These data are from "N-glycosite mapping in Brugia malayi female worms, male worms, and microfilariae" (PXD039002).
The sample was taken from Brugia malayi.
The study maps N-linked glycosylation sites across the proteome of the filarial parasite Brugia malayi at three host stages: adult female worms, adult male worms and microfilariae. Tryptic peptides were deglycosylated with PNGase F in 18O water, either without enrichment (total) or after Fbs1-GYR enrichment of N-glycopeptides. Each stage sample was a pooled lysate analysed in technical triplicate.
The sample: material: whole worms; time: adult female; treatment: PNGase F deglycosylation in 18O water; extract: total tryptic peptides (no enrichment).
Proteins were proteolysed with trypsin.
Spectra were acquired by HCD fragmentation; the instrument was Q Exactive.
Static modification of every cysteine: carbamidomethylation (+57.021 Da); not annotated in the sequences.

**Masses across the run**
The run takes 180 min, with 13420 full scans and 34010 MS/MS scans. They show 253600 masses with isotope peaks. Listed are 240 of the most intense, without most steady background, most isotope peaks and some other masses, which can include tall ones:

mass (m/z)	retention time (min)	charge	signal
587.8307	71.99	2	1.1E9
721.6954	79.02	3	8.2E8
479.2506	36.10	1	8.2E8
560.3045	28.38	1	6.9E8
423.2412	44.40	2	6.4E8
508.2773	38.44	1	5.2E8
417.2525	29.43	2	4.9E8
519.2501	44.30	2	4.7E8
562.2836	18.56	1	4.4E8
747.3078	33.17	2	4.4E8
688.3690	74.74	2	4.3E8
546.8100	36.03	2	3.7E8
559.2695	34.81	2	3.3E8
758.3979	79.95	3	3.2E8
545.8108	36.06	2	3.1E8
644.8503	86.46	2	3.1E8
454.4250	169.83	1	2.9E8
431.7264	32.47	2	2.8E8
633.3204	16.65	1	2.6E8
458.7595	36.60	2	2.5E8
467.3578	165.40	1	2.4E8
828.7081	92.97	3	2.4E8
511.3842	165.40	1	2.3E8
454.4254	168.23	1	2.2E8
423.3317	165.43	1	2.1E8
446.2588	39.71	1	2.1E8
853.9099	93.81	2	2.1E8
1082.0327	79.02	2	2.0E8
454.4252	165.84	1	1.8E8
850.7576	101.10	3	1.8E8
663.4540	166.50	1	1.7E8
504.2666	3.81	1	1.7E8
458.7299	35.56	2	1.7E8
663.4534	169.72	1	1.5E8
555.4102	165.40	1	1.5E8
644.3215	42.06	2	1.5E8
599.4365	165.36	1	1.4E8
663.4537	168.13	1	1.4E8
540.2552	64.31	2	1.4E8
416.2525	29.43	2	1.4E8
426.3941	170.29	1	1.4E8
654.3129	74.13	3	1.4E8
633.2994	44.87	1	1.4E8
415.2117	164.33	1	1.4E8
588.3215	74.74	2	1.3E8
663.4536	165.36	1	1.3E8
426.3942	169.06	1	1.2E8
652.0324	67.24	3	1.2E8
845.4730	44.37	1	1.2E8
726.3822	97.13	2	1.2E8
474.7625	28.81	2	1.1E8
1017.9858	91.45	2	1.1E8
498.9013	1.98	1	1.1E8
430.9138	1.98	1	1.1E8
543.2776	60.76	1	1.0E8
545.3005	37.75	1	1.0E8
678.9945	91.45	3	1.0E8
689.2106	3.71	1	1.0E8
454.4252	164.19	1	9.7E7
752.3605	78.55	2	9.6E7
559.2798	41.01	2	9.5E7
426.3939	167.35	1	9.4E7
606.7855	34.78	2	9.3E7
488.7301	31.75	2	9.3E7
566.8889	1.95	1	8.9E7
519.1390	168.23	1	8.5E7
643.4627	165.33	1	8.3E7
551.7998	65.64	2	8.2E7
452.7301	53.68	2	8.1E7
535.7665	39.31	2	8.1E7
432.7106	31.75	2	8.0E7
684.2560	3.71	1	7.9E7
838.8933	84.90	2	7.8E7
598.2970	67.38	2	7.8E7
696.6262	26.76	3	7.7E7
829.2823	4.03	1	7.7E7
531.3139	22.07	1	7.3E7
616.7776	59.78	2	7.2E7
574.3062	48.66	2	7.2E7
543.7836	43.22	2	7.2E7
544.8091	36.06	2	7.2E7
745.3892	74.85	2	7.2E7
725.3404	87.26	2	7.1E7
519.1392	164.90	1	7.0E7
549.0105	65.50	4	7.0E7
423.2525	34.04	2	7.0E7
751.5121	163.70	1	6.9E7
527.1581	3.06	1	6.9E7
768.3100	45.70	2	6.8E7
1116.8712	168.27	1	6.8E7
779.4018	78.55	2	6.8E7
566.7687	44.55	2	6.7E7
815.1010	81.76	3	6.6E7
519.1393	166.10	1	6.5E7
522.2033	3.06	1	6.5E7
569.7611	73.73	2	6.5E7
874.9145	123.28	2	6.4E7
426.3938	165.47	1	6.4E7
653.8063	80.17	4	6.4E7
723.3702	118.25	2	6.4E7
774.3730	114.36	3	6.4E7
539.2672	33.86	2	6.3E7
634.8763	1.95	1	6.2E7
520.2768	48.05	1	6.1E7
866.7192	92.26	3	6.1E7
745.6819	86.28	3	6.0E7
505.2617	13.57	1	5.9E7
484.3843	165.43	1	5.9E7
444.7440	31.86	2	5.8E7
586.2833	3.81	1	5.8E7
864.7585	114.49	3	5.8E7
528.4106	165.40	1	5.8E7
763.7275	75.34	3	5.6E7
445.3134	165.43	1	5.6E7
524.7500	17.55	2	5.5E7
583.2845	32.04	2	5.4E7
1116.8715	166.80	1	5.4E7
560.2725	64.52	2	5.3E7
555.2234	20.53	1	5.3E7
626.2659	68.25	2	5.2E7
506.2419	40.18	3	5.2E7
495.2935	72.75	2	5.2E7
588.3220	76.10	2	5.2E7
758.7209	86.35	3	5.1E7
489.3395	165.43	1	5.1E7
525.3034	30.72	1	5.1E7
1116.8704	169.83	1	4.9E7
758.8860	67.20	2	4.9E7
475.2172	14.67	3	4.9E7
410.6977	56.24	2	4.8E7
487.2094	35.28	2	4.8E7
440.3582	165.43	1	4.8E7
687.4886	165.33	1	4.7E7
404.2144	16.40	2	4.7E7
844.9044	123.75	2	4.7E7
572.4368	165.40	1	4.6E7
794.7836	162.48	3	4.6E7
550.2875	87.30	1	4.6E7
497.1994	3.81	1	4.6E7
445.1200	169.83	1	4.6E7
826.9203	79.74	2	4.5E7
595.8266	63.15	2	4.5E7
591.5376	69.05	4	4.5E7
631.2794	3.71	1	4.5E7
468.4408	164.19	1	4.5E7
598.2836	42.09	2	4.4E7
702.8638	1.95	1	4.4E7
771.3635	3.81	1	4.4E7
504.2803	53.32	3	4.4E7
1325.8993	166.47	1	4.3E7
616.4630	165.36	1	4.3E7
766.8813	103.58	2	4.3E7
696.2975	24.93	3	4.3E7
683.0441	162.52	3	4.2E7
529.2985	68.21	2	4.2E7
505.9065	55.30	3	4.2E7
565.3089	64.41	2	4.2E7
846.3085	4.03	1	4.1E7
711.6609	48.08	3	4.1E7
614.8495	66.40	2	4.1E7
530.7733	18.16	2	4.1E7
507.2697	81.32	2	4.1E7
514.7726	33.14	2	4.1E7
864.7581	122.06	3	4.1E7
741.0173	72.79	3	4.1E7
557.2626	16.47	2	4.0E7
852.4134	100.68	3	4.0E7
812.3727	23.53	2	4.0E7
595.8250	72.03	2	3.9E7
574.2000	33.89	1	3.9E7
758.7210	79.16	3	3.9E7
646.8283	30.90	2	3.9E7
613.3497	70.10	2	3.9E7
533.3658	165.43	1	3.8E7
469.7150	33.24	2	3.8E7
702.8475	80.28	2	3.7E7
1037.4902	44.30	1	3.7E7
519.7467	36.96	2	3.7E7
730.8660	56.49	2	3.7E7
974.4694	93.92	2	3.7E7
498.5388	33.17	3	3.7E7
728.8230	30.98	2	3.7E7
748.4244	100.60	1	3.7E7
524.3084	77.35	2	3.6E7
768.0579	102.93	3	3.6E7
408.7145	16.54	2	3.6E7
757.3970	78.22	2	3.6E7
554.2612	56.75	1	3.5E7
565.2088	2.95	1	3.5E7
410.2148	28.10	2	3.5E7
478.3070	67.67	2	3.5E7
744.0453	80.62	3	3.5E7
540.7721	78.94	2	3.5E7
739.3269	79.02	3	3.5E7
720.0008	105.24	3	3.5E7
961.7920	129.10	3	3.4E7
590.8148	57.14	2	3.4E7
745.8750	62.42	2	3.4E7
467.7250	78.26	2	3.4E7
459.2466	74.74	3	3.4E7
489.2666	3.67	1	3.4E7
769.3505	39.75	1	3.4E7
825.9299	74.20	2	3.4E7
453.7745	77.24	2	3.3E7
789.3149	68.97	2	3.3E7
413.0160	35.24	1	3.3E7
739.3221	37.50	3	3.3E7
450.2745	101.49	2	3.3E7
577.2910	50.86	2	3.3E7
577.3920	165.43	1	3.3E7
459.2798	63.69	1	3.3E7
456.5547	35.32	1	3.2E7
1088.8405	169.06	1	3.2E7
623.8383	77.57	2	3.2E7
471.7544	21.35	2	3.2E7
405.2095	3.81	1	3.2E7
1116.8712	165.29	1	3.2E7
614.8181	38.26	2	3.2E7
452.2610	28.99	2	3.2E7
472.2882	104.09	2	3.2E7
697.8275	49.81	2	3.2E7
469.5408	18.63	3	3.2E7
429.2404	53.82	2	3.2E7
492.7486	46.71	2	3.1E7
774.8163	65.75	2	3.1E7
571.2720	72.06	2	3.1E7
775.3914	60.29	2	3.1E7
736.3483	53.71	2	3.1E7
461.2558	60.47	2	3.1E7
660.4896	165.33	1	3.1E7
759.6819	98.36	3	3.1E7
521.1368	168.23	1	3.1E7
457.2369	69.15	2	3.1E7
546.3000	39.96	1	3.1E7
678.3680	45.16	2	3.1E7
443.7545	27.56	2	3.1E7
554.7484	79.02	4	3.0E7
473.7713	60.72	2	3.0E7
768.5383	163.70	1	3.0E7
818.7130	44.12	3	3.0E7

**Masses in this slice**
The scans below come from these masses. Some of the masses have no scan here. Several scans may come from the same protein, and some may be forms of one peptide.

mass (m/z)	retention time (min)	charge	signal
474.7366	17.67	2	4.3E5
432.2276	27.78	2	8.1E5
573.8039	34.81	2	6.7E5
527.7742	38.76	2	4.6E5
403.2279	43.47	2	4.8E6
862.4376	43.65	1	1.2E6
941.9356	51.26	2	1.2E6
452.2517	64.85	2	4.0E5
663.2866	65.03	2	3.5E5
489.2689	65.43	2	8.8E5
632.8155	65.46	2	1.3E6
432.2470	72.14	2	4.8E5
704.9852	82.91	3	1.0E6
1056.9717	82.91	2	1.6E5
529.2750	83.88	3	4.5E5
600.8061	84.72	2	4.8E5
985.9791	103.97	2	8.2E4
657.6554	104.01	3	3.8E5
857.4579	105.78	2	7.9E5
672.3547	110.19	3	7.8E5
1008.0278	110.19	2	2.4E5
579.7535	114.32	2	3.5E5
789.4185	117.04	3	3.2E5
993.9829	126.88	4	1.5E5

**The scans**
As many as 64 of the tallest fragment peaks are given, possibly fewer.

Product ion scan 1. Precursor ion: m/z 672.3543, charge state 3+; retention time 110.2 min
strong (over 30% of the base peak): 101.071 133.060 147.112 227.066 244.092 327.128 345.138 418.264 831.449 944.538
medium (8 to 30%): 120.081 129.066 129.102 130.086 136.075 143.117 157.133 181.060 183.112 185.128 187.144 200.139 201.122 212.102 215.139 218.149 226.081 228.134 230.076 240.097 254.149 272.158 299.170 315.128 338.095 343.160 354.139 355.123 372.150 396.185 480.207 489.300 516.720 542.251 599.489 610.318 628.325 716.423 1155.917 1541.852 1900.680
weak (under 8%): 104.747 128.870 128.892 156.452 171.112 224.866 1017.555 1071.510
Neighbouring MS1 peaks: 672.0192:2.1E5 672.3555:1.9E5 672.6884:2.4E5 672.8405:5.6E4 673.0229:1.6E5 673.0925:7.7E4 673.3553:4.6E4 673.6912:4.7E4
Candidate: DQTLGLQQDALDNLASLAK selected as M+1
Confidence: 99%
Other contenders: none found
Fragment assignments: 244.092: b2 | 327.128: b3-H2O | 101.071: imm. Q | 147.112: y1 | 418.264: y4 | 944.538: y9 | 227.066: b2-NH3 | 831.449: y8 | 345.138: b3 | 143.117: internal-LG-CO | 230.076: internal-DN | 489.300: y5 | 200.139: y2-H2O | 228.134: internal-NL | 215.139: internal-TL | 343.160: internal-LDN | 218.149: y2 | 628.325: b6 | 187.144: internal-TL-CO | 372.150: internal-QQD | 185.128: internal-AL | 157.133: internal-AL-CO | 201.122: y2-NH3 | 716.423: y7 | 130.086: y1-NH3 | 226.081: b2-H2O | 129.102: y1-H2O | 610.318: b6-H2O | 315.128: internal-QDA | 254.149: internal-TLG-H2O | 299.170: internal-GLQ | 272.158: internal-TLG | 171.112: internal-LG

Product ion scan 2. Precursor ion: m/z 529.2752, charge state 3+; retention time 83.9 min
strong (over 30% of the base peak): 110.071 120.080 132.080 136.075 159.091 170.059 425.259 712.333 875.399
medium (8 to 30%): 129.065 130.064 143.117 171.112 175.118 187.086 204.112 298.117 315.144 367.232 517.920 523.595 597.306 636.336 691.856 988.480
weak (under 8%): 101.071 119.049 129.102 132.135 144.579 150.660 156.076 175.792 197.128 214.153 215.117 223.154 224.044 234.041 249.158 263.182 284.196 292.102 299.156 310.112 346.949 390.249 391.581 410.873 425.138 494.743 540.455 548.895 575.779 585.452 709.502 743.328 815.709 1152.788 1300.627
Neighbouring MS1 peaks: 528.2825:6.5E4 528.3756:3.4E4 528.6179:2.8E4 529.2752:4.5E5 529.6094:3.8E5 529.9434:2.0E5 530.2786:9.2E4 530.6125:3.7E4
Candidate: WQIGILYDGDHIR
Confidence: 99%
Other contenders: none found
Fragment assignments: 159.091: imm. W | 136.075: imm. Y | 425.259: y3 | 875.399: y7 | 110.071: imm. H | 712.333: y6 | 636.336: y11++ | 175.118: y1 | 597.306: y5 | 298.117: b2-NH3 | 315.144: b2 | 143.117: internal-IG-CO | 523.595: prec-NH3+++ | 988.480: y8 | 691.856: y12-NH3++ | 171.112: internal-IG | 284.196: internal-IGI | 494.743: y8++ | 310.112: internal-GDH | 425.138: internal-DGDH | 299.156: y5++ | 101.071: imm. Q

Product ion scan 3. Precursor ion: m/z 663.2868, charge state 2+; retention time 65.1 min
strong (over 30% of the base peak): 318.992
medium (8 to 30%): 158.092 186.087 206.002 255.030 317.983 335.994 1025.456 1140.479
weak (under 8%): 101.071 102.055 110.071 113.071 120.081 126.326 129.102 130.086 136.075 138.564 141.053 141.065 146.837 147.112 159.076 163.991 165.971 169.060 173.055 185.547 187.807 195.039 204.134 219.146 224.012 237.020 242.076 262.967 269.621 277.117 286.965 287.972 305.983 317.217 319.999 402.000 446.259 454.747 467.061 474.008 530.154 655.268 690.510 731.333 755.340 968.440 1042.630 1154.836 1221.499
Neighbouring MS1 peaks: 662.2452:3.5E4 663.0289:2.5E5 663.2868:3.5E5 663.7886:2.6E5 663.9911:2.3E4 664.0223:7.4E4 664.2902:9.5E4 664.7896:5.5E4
Candidate: NADGDEMFELGK
Confidence: 99%
Other contenders: none found
Fragment assignments: 158.092: a2 | 186.087: b2 | 1140.479: y10 | 1025.456: y9 | 120.081: imm. F | 129.102: y1-H2O | 204.134: y2 | 317.217: y3 | 147.112: y1 | 169.060: b2-NH3 | 130.086: y1-NH3 | 446.259: y4 | 968.440: y8 | 102.055: imm. E

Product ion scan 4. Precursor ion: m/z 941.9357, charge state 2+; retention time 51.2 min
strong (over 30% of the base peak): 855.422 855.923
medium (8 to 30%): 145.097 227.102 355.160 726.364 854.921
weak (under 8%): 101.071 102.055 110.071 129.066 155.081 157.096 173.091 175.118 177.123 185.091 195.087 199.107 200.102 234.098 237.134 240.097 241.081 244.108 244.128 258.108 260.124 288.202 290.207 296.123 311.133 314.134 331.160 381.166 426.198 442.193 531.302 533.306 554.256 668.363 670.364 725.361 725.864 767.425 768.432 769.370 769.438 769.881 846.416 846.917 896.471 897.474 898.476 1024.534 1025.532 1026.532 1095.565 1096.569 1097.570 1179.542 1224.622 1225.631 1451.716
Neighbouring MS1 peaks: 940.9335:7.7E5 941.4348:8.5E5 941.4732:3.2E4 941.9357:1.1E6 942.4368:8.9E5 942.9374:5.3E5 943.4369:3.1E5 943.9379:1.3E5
Candidate: unknown

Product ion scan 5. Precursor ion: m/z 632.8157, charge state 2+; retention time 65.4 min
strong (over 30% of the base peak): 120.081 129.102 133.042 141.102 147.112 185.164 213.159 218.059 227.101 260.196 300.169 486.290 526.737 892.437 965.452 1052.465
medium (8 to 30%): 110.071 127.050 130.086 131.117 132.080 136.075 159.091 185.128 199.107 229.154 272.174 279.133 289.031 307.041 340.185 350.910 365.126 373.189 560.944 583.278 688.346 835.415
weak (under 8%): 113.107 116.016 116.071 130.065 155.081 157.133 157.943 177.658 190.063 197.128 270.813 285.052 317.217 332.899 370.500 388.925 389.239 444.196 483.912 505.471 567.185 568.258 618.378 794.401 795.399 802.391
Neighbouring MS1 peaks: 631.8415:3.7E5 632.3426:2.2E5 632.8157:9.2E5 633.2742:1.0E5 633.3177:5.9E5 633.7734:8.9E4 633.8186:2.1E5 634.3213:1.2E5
Candidate: VLCGFSDPELK
Confidence: 99%
Other contenders: none found
Fragment assignments: 185.164: a2 | 486.290: y4 | 526.737: y9++ | 1052.465: y9 | 133.042: imm. C(cam) | 892.437: y8 | 227.101: internal-PE | 260.196: y2 | 120.081: imm. F | 147.112: y1 | 213.159: b2 | 218.059: internal-CG | 129.102: y1-H2O | 688.346: y6 | 365.126: internal-CGF | 130.086: y1-NH3 | 583.278: y10++ | 199.107: internal-PE-CO | 373.189: b3 | 835.415: y7 | 340.185: internal-PEL | 190.063: internal-CG-CO | 389.239: y3

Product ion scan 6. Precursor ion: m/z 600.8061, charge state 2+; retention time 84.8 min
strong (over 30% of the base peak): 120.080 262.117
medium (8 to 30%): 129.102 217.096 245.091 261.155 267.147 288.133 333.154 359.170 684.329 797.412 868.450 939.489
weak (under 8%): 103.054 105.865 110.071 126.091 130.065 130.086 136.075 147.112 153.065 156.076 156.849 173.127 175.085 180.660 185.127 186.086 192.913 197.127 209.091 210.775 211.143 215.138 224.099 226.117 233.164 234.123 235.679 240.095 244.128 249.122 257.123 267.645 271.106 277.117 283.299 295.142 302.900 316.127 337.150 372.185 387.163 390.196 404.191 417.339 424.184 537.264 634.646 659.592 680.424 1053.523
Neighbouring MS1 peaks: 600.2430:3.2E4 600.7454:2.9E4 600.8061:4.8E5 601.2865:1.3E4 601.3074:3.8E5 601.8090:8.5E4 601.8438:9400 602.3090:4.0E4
Candidate: FNAAIFFENK
Confidence: 99%
Other contenders: none found
Fragment assignments: 120.080: imm. F | 262.117: b2 | 684.329: y5 | 333.154: b3 | 797.412: y6 | 129.102: y1-H2O | 261.155: y2 | 939.489: y8 | 245.091: b2-NH3 | 267.147: internal-FF-CO | 868.450: y7 | 249.122: internal-FE-CO | 244.128: y2-NH3 | 316.127: b3-NH3 | 234.123: a2 | 185.127: internal-AI | 537.264: y4 | 277.117: internal-FE | 147.112: y1 | 372.185: y3-H2O | 404.191: b4 | 390.196: y3 | 295.142: internal-FF | 387.163: b4-NH3 | 257.123: internal-NAA | 130.086: y1-NH3 | 186.086: internal-NA | 1053.523: y9 | 424.184: internal-FFE

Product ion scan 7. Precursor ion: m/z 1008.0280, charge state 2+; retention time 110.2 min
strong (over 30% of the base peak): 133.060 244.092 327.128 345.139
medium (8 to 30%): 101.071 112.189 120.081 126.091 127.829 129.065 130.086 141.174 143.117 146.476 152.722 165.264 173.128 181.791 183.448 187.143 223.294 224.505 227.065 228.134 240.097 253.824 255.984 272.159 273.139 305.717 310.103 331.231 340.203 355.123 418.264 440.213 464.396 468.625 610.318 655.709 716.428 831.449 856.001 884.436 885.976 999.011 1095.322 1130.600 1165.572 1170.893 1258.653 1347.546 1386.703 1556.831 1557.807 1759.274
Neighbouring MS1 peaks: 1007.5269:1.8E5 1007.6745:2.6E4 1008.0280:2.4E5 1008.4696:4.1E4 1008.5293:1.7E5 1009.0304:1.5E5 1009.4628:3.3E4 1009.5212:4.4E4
Candidate: DQTLGLQQDALDNLASLAK selected as M+1
Confidence: 99%
Other contenders: none found
Fragment assignments: 244.092: b2 | 327.128: b3-H2O | 345.139: b3 | 999.011: prec-NH3++ | 1556.831: y15 | 331.231: y3 | 418.264: y4 | 272.159: internal-TLG | 440.213: b4-H2O | 227.065: b2-NH3 | 1386.703: y13 | 610.318: b6-H2O | 1258.653: y12 | 885.976: y17++ | 1165.572: b11-H2O | 831.449: y8 | 884.436: b8 | 1130.600: y11 | 716.428: y7 | 101.071: imm. Q | 130.086: y1-NH3 | 228.134: internal-NL

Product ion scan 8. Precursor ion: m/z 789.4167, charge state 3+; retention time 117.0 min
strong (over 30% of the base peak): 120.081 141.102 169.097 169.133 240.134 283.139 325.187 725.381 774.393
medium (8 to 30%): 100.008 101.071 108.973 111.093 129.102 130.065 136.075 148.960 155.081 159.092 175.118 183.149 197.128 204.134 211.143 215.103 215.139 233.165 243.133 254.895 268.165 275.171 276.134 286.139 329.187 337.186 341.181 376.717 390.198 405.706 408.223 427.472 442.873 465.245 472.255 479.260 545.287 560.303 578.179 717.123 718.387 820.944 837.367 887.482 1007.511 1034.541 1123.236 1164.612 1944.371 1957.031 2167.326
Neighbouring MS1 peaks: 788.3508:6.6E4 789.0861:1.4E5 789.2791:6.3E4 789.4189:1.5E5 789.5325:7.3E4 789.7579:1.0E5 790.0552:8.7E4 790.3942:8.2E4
Candidate: IEPLGGGTPGQPVQFIVDAVDAGK selected as M+1
Confidence: 90%
Other contenders: none found
Fragment assignments: 120.081: imm. F | 283.139: internal-PGQ | 774.393: y8 | 725.381: b8 | 325.187: internal-QPV | 243.133: b2 | 215.139: a2 | 390.198: y4 | 887.482: y9 | 101.071: imm. Q | 129.102: y1-H2O | 286.139: internal-VDA | 560.303: y6 | 268.165: internal-PLG | 1034.541: y10 | 275.171: y3 | 1007.511: b11 | 479.260: internal-PGQPV | 204.134: y2 | 472.255: internal-PVQF

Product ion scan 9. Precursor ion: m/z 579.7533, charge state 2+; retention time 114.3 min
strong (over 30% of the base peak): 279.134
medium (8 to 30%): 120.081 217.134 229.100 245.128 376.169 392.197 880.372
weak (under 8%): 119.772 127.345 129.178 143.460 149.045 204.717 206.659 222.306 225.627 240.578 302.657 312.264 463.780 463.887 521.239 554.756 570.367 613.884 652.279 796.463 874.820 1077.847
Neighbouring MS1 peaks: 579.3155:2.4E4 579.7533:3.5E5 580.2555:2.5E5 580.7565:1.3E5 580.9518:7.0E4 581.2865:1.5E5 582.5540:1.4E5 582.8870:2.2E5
Candidate: MPFFEPMPY
Confidence: 95%
Other contenders: none found
Fragment assignments: 279.134: y2 | 376.169: b3 | 120.081: imm. F | 880.372: b7 | 392.197: internal-PFF | 245.128: internal-PF | 217.134: internal-PF-CO | 229.100: b2 | 521.239: internal-PFFE | 652.279: b5

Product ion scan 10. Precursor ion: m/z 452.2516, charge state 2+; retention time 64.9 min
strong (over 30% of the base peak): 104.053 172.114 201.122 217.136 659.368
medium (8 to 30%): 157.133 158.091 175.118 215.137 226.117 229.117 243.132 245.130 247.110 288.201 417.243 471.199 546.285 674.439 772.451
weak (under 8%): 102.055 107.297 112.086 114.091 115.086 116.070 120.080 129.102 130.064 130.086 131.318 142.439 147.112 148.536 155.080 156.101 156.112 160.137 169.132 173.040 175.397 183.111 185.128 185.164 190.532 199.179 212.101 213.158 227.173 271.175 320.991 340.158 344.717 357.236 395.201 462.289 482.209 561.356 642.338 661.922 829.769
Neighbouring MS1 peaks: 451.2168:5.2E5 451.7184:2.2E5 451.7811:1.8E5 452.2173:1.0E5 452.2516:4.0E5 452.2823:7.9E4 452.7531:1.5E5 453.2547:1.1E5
Candidate: MILEELR
Confidence: 98%
Other contenders: none found
Fragment assignments: 217.136: a2 | 659.368: y5 | 104.053: imm. M | 288.201: y2 | 175.118: y1 | 245.130: b2 | 215.137: internal-LE-CO | 546.285: y4 | 243.132: internal-LE | 772.451: y6 | 158.091: y1-NH3 | 417.243: y3 | 199.179: internal-IL-CO | 271.175: y2-NH3 | 102.055: imm. E | 642.338: y5-NH3 | 112.086: imm. R-NH3 | 227.173: internal-IL

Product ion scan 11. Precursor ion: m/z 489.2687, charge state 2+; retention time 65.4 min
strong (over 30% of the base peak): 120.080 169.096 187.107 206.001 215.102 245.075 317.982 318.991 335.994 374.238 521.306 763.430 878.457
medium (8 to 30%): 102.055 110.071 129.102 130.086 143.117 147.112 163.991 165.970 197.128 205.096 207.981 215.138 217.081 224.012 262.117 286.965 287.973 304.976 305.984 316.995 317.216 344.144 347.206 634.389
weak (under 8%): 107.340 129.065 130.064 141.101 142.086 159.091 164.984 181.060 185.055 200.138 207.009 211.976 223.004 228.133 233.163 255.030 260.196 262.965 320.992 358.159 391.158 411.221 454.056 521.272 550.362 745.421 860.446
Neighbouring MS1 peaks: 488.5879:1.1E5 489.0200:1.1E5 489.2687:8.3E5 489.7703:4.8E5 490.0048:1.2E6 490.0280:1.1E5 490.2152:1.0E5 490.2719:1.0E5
Candidate: VDEIFGGIK
Confidence: 99%
Other contenders: none found
Fragment assignments: 878.457: y8 | 215.102: b2 | 763.430: y7 | 521.306: y5 | 120.080: imm. F | 187.107: a2 | 245.075: internal-DE | 374.238: y4 | 147.112: y1 | 262.117: internal-FGG | 129.102: y1-H2O | 634.389: y6 | 130.086: y1-NH3 | 205.096: internal-FG | 344.144: b3 | 217.081: internal-DE-CO | 102.055: imm. E | 317.216: y3 | 260.196: y2 | 358.159: internal-DEI | 745.421: y7-H2O | 860.446: y8-H2O | 228.133: internal-GGI

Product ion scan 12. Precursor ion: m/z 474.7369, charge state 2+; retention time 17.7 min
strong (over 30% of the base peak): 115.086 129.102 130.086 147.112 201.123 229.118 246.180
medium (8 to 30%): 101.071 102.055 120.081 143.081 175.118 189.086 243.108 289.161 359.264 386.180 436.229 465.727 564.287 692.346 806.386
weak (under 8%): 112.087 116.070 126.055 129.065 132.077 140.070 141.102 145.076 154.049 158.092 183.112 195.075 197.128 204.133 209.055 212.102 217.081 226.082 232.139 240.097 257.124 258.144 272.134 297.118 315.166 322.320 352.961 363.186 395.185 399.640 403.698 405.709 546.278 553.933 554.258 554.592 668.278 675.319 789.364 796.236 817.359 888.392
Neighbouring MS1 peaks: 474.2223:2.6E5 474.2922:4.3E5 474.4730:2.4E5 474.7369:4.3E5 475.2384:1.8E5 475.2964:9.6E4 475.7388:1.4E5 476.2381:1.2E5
Candidate: AANQQFNR
Confidence: 99%
Other contenders: none found
Fragment assignments: 115.086: a2 | 143.081: b2 | 436.229: y3 | 564.287: y4 | 175.118: y1 | 806.386: y6 | 289.161: y2 | 692.346: y5 | 101.071: imm. Q | 465.727: prec-H2O++ | 120.081: imm. F | 272.134: y2-NH3 | 240.097: b3-NH3 | 675.319: y5-NH3 | 112.087: imm. R-NH3 | 158.092: y1-NH3 | 257.124: b3 | 395.185: y6-NH3++ | 546.278: y4-H2O | 789.364: y6-NH3 | 403.698: y6++

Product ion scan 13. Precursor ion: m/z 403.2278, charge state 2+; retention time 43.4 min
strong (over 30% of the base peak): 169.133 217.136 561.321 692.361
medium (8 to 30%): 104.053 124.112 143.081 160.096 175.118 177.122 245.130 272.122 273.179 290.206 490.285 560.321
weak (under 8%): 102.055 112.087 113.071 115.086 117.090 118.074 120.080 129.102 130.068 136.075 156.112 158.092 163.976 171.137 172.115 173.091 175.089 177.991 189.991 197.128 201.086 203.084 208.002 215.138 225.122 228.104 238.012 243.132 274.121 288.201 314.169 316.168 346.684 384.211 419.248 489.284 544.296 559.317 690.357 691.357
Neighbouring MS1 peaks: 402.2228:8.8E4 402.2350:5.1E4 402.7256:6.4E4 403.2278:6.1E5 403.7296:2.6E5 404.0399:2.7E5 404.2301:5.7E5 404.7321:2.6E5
Candidate: no confident match

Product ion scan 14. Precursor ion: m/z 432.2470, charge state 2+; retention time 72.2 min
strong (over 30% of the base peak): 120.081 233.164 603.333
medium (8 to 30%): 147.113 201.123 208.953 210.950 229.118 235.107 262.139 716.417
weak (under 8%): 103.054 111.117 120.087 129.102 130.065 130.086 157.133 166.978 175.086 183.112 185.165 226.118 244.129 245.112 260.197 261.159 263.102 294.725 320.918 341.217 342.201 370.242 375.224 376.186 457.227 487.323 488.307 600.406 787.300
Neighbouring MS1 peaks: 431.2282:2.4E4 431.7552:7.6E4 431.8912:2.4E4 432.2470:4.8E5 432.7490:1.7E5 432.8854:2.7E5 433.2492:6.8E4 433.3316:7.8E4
Candidate: FIDILDK
Confidence: 99%
Other contenders: none found
Fragment assignments: 120.081: imm. F | 233.164: a2 | 603.333: y5 | 201.123: internal-ID-CO | 262.139: y2 | 147.113: y1 | 716.417: y6 | 229.118: internal-ID | 129.102: y1-H2O | 130.086: y1-NH3 | 375.224: y3 | 261.159: b2 | 488.307: y4 | 342.201: internal-IDI | 245.112: y2-NH3 | 376.186: b3 | 244.129: y2-H2O | 457.227: internal-DILD

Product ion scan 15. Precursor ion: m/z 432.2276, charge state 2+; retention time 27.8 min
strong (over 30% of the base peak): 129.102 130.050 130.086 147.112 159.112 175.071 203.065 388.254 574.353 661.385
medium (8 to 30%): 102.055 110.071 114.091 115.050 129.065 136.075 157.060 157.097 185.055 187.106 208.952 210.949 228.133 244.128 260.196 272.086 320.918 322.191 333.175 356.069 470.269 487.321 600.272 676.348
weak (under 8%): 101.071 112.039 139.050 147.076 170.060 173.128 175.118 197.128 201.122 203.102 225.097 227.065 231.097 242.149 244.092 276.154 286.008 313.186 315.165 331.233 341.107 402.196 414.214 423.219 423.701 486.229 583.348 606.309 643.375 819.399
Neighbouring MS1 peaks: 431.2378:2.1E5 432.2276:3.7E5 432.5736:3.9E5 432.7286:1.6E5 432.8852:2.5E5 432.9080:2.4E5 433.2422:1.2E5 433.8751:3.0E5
Candidate: DSSSVGALK
Confidence: 99%
Other contenders: none found
Fragment assignments: 175.071: a2 | 159.112: internal-SV-CO | 661.385: y7 | 147.112: y1 | 130.086: y1-NH3 | 129.102: y1-H2O | 388.254: y4 | 574.353: y6 | 203.065: b2 | 260.196: y2 | 185.055: b2-H2O | 322.191: y7-H2O++ | 187.106: internal-SV | 487.321: y5 | 129.065: internal-GA | 272.086: b3-H2O | 244.128: internal-SVG | 228.133: internal-VGA | 157.097: internal-VG | 423.219: prec-H2O++ | 315.165: internal-SVGA | 242.149: internal-GAL | 101.071: internal-GA-CO | 643.375: y7-H2O | 331.233: y3

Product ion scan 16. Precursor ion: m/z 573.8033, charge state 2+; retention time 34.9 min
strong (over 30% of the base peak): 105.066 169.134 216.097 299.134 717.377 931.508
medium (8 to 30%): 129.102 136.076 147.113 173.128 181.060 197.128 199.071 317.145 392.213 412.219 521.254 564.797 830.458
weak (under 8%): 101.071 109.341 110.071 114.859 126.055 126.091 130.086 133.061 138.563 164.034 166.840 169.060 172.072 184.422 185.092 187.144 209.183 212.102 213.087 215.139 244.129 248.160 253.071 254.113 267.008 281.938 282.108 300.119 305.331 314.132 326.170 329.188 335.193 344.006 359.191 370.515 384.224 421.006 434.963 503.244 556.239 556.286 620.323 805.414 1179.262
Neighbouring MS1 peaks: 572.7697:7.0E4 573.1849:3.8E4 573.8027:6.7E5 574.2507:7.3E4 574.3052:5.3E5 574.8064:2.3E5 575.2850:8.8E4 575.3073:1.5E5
Candidate: SQTLPVEGSTK
Confidence: 99%
Other contenders: none found
Fragment assignments: 717.377: y7 | 216.097: b2 | 931.508: y9 | 299.134: b3-H2O | 169.134: internal-PV-CO | 317.145: b3 | 199.071: b2-NH3 | 392.213: y4 | 197.128: internal-PV | 129.102: y1-H2O | 412.219: b4-H2O | 521.254: y5 | 830.458: y8 | 147.113: y1 | 564.797: prec-H2O++ | 300.119: b3-NH3 | 187.144: internal-TL-CO | 503.244: y5-H2O | 326.170: internal-PVE | 335.193: y3 | 620.323: y6 | 215.139: internal-TL | 359.191: y7++ | 101.071: imm. Q | 248.160: y2 | 130.086: y1-NH3

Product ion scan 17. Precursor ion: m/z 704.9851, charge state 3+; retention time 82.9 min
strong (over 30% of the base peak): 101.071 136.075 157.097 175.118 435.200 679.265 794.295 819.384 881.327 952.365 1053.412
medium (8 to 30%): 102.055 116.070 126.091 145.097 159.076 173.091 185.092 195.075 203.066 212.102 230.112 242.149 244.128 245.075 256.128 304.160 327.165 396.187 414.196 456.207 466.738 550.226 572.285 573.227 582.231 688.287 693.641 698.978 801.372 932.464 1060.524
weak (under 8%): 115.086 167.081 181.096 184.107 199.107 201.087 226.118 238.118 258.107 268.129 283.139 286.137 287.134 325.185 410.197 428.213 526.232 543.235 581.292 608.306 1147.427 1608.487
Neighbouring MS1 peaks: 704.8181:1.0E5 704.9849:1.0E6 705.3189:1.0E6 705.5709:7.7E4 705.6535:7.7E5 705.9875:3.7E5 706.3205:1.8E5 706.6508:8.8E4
Candidate: SPTGAEYLLQTASDEDMER
Confidence: 99%
Other contenders: none found
Fragment assignments: 881.327: y7 | 819.384: b8 | 175.118: y1 | 952.365: y8 | 1053.412: y9 | 136.075: imm. Y | 435.200: y3 | 679.265: y5 | 101.071: imm. Q | 794.295: y6 | 157.097: a2 | 212.102: internal-QT-H2O | 932.464: b9 | 185.092: b2 | 550.226: y4 | 242.149: internal-LQ | 145.097: internal-TA-CO | 698.978: prec-H2O+++ | 102.055: imm. E | 327.165: internal-PTGA | 414.196: b5 | 801.372: b8-H2O | 456.207: internal-PTGAE | 230.112: internal-QT | 256.128: internal-PTG | 173.091: internal-TA | 688.287: b7-H2O | 203.066: internal-SD | 245.075: internal-DE | 159.076: internal-TG | 582.231: y10-H2O++ | 304.160: y2 | 396.187: b5-H2O | 1060.524: b10 | 238.118: internal-PTG-H2O | 181.096: internal-PT-H2O | 199.107: internal-PT | 258.107: internal-GAE | 268.129: b3-H2O | 543.235: b6 | 201.087: internal-AE | 167.081: b2-H2O | 286.137: b3 | 287.134: y2-NH3

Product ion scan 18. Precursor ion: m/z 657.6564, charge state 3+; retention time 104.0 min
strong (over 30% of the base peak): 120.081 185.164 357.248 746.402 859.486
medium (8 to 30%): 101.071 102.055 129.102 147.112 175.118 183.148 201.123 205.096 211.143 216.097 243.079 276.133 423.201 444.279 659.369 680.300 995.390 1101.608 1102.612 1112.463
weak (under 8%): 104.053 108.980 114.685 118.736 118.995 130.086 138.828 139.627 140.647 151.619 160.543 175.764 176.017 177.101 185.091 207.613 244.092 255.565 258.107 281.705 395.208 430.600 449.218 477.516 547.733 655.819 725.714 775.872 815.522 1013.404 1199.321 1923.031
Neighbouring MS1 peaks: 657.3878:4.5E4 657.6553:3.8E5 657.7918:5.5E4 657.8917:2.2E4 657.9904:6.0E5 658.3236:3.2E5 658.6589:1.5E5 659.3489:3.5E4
Candidate: FGAFQEMDSVLSSQSPLK
Confidence: 99%
Other contenders: none found
Fragment assignments: 120.081: imm. F | 746.402: y7 | 357.248: y3 | 859.486: y8 | 659.369: y6 | 276.133: b3 | 147.112: y1 | 205.096: b2 | 444.279: y4 | 183.148: internal-PL-CO | 101.071: imm. Q | 423.201: b4 | 129.102: y1-H2O | 995.390: b9-H2O | 1112.463: b10 | 216.097: internal-SQ | 211.143: internal-PL | 680.300: b6 | 201.123: internal-LS | 102.055: imm. E | 185.091: internal-SP | 395.208: a4 | 104.053: imm. M | 1013.404: b9 | 258.107: internal-QE | 177.101: a2 | 130.086: y1-NH3

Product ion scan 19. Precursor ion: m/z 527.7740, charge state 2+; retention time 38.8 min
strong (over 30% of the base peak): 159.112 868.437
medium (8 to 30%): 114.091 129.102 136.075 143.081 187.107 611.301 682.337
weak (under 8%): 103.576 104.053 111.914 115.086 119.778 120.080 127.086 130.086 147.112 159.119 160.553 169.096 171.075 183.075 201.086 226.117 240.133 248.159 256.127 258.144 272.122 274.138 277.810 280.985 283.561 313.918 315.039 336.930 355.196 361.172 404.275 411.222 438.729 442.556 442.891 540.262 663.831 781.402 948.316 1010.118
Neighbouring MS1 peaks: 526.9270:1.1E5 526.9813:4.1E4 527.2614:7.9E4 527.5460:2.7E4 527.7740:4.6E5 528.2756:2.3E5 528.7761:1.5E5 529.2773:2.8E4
Candidate: SVSVAAEYTK
Confidence: 99%
Other contenders: none found
Fragment assignments: 159.112: a2 | 868.437: y8 | 187.107: b2 | 682.337: y6 | 136.075: imm. Y | 143.081: internal-AA | 129.102: y1-H2O | 611.301: y5 | 258.144: internal-SVA | 411.222: y3 | 147.112: y1 | 248.159: y2 | 256.127: b3-H2O | 781.402: y7 | 115.086: internal-AA-CO | 274.138: b3 | 130.086: y1-NH3 | 272.122: internal-AAE | 355.196: b4-H2O | 201.086: internal-AE | 240.133: internal-SVA-H2O | 183.075: internal-AE-H2O | 169.096: b2-H2O | 540.262: y4

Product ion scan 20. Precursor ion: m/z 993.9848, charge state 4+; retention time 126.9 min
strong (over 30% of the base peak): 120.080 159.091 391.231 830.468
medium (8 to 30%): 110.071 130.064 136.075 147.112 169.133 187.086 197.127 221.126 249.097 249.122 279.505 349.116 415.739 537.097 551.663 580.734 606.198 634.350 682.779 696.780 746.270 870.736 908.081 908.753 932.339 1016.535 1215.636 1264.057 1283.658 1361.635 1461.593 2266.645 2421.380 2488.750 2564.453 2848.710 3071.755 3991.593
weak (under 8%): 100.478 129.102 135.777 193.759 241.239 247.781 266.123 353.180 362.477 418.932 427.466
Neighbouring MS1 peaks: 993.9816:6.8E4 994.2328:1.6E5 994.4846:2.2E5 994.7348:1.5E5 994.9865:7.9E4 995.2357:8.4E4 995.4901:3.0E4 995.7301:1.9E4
Candidate: QHDDSYWVEFTPENIGVHQIEITFADAPVVGSPFK
Confidence: 90%
Other contenders: none found
Fragment assignments: 120.080: imm. F | 830.468: y8 | 391.231: y3 | 159.091: imm. W | 110.071: imm. H | 136.075: imm. Y | 249.122: internal-FT | 1016.535: y10 | 415.739: y8++ | 169.133: internal-PV-CO | 932.339: b7 | 147.112: y1 | 221.126: internal-FT-CO | 746.270: b6 | 634.350: y6 | 249.097: b2-NH3 | 580.734: b9++ | 197.127: internal-PV | 266.123: b2 | 129.102: y1-H2O

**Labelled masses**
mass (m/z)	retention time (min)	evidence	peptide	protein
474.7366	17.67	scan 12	AANQQFNR	Bm3266 (A0A0H5S9F2)
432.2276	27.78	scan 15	DSSSVGALK	Bma-unc-70
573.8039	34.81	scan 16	SQTLPVEGSTK	Bma-unc-70
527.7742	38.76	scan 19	SVSVAAEYTK	Bma-unc-70
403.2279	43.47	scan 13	not assigned	-
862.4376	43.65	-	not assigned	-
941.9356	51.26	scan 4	not assigned	-
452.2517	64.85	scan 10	MILEELR	Bma-npp-9
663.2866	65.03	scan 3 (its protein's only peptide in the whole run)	NADGDEMFELGK	Bm5768 (A0A0K0JKA0) (rests on one peptide)
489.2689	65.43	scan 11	VDEIFGGIK	H/ACA ribonucleoprotein complex subunit (A0A0H5SCX0)
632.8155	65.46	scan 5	VLCGFSDPELK	arginine kinase (A0A0H5S497)
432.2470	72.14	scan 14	FIDILDK	Bma-npp-9
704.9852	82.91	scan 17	SPTGAEYLLQTASDEDMER	Bma-unc-70
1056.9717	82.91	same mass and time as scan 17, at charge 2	SPTGAEYLLQTASDEDMER	Bma-unc-70
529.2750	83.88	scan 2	WQIGILYDGDHIR	bma-fln-2
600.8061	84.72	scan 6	FNAAIFFENK	H/ACA ribonucleoprotein complex subunit (A0A0H5SCX0)
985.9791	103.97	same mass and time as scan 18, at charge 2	FGAFQEMDSVLSSQSPLK	bma-fln-2
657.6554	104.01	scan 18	FGAFQEMDSVLSSQSPLK	bma-fln-2
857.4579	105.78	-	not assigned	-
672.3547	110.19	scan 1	DQTLGLQQDALDNLASLAK selected as M+1	Bm3266 (A0A0H5S9F2)
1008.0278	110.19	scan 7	DQTLGLQQDALDNLASLAK selected as M+1	Bm3266 (A0A0H5S9F2)
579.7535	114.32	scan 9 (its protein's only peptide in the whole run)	MPFFEPMPY	Bm2798 (A0A0J9Y6K8) (rests on one peptide)
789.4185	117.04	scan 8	IEPLGGGTPGQPVQFIVDAVDAGK selected as M+1	bma-fln-2
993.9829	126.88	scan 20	QHDDSYWVEFTPENIGVHQIEITFADAPVVGSPFK	bma-fln-2

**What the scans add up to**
- Scans 1, 7 and 12: 2 peptides of Bm3266 (Bm3266, A0A0H5S9F2). These scans cover residues 928-946 and 952-959 of its 1003 residues.
- Scans 2, 8, 18 and 20: 4 peptides of BMA-FLN-2, isoform a (bma-fln-2, A0A0H5S7S3). These scans cover residues 77-89, 498-521, 1101-1118 and 2263-2297 of its 3006 residues.
- Scans 6 and 11: 2 peptides of H/ACA ribonucleoprotein complex subunit (Bm6988, A0A0H5SCX0). These scans cover residues 69-78 and 84-92 of its 236 residues.
- Scans 10 and 14: 2 peptides of BMA-NPP-9, isoform f (Bma-npp-9, A0A1I9G0Y7). These scans cover residues 90-96 and 106-112 of its 1212 residues.
- Scans 15, 16, 17 and 19: 4 peptides of Spectrin beta chain (Bma-unc-70, A0A1I9G2K0). These scans cover residues 1908-1916, 2339-2348, 2357-2375 and 2395-2405 of its 2416 residues.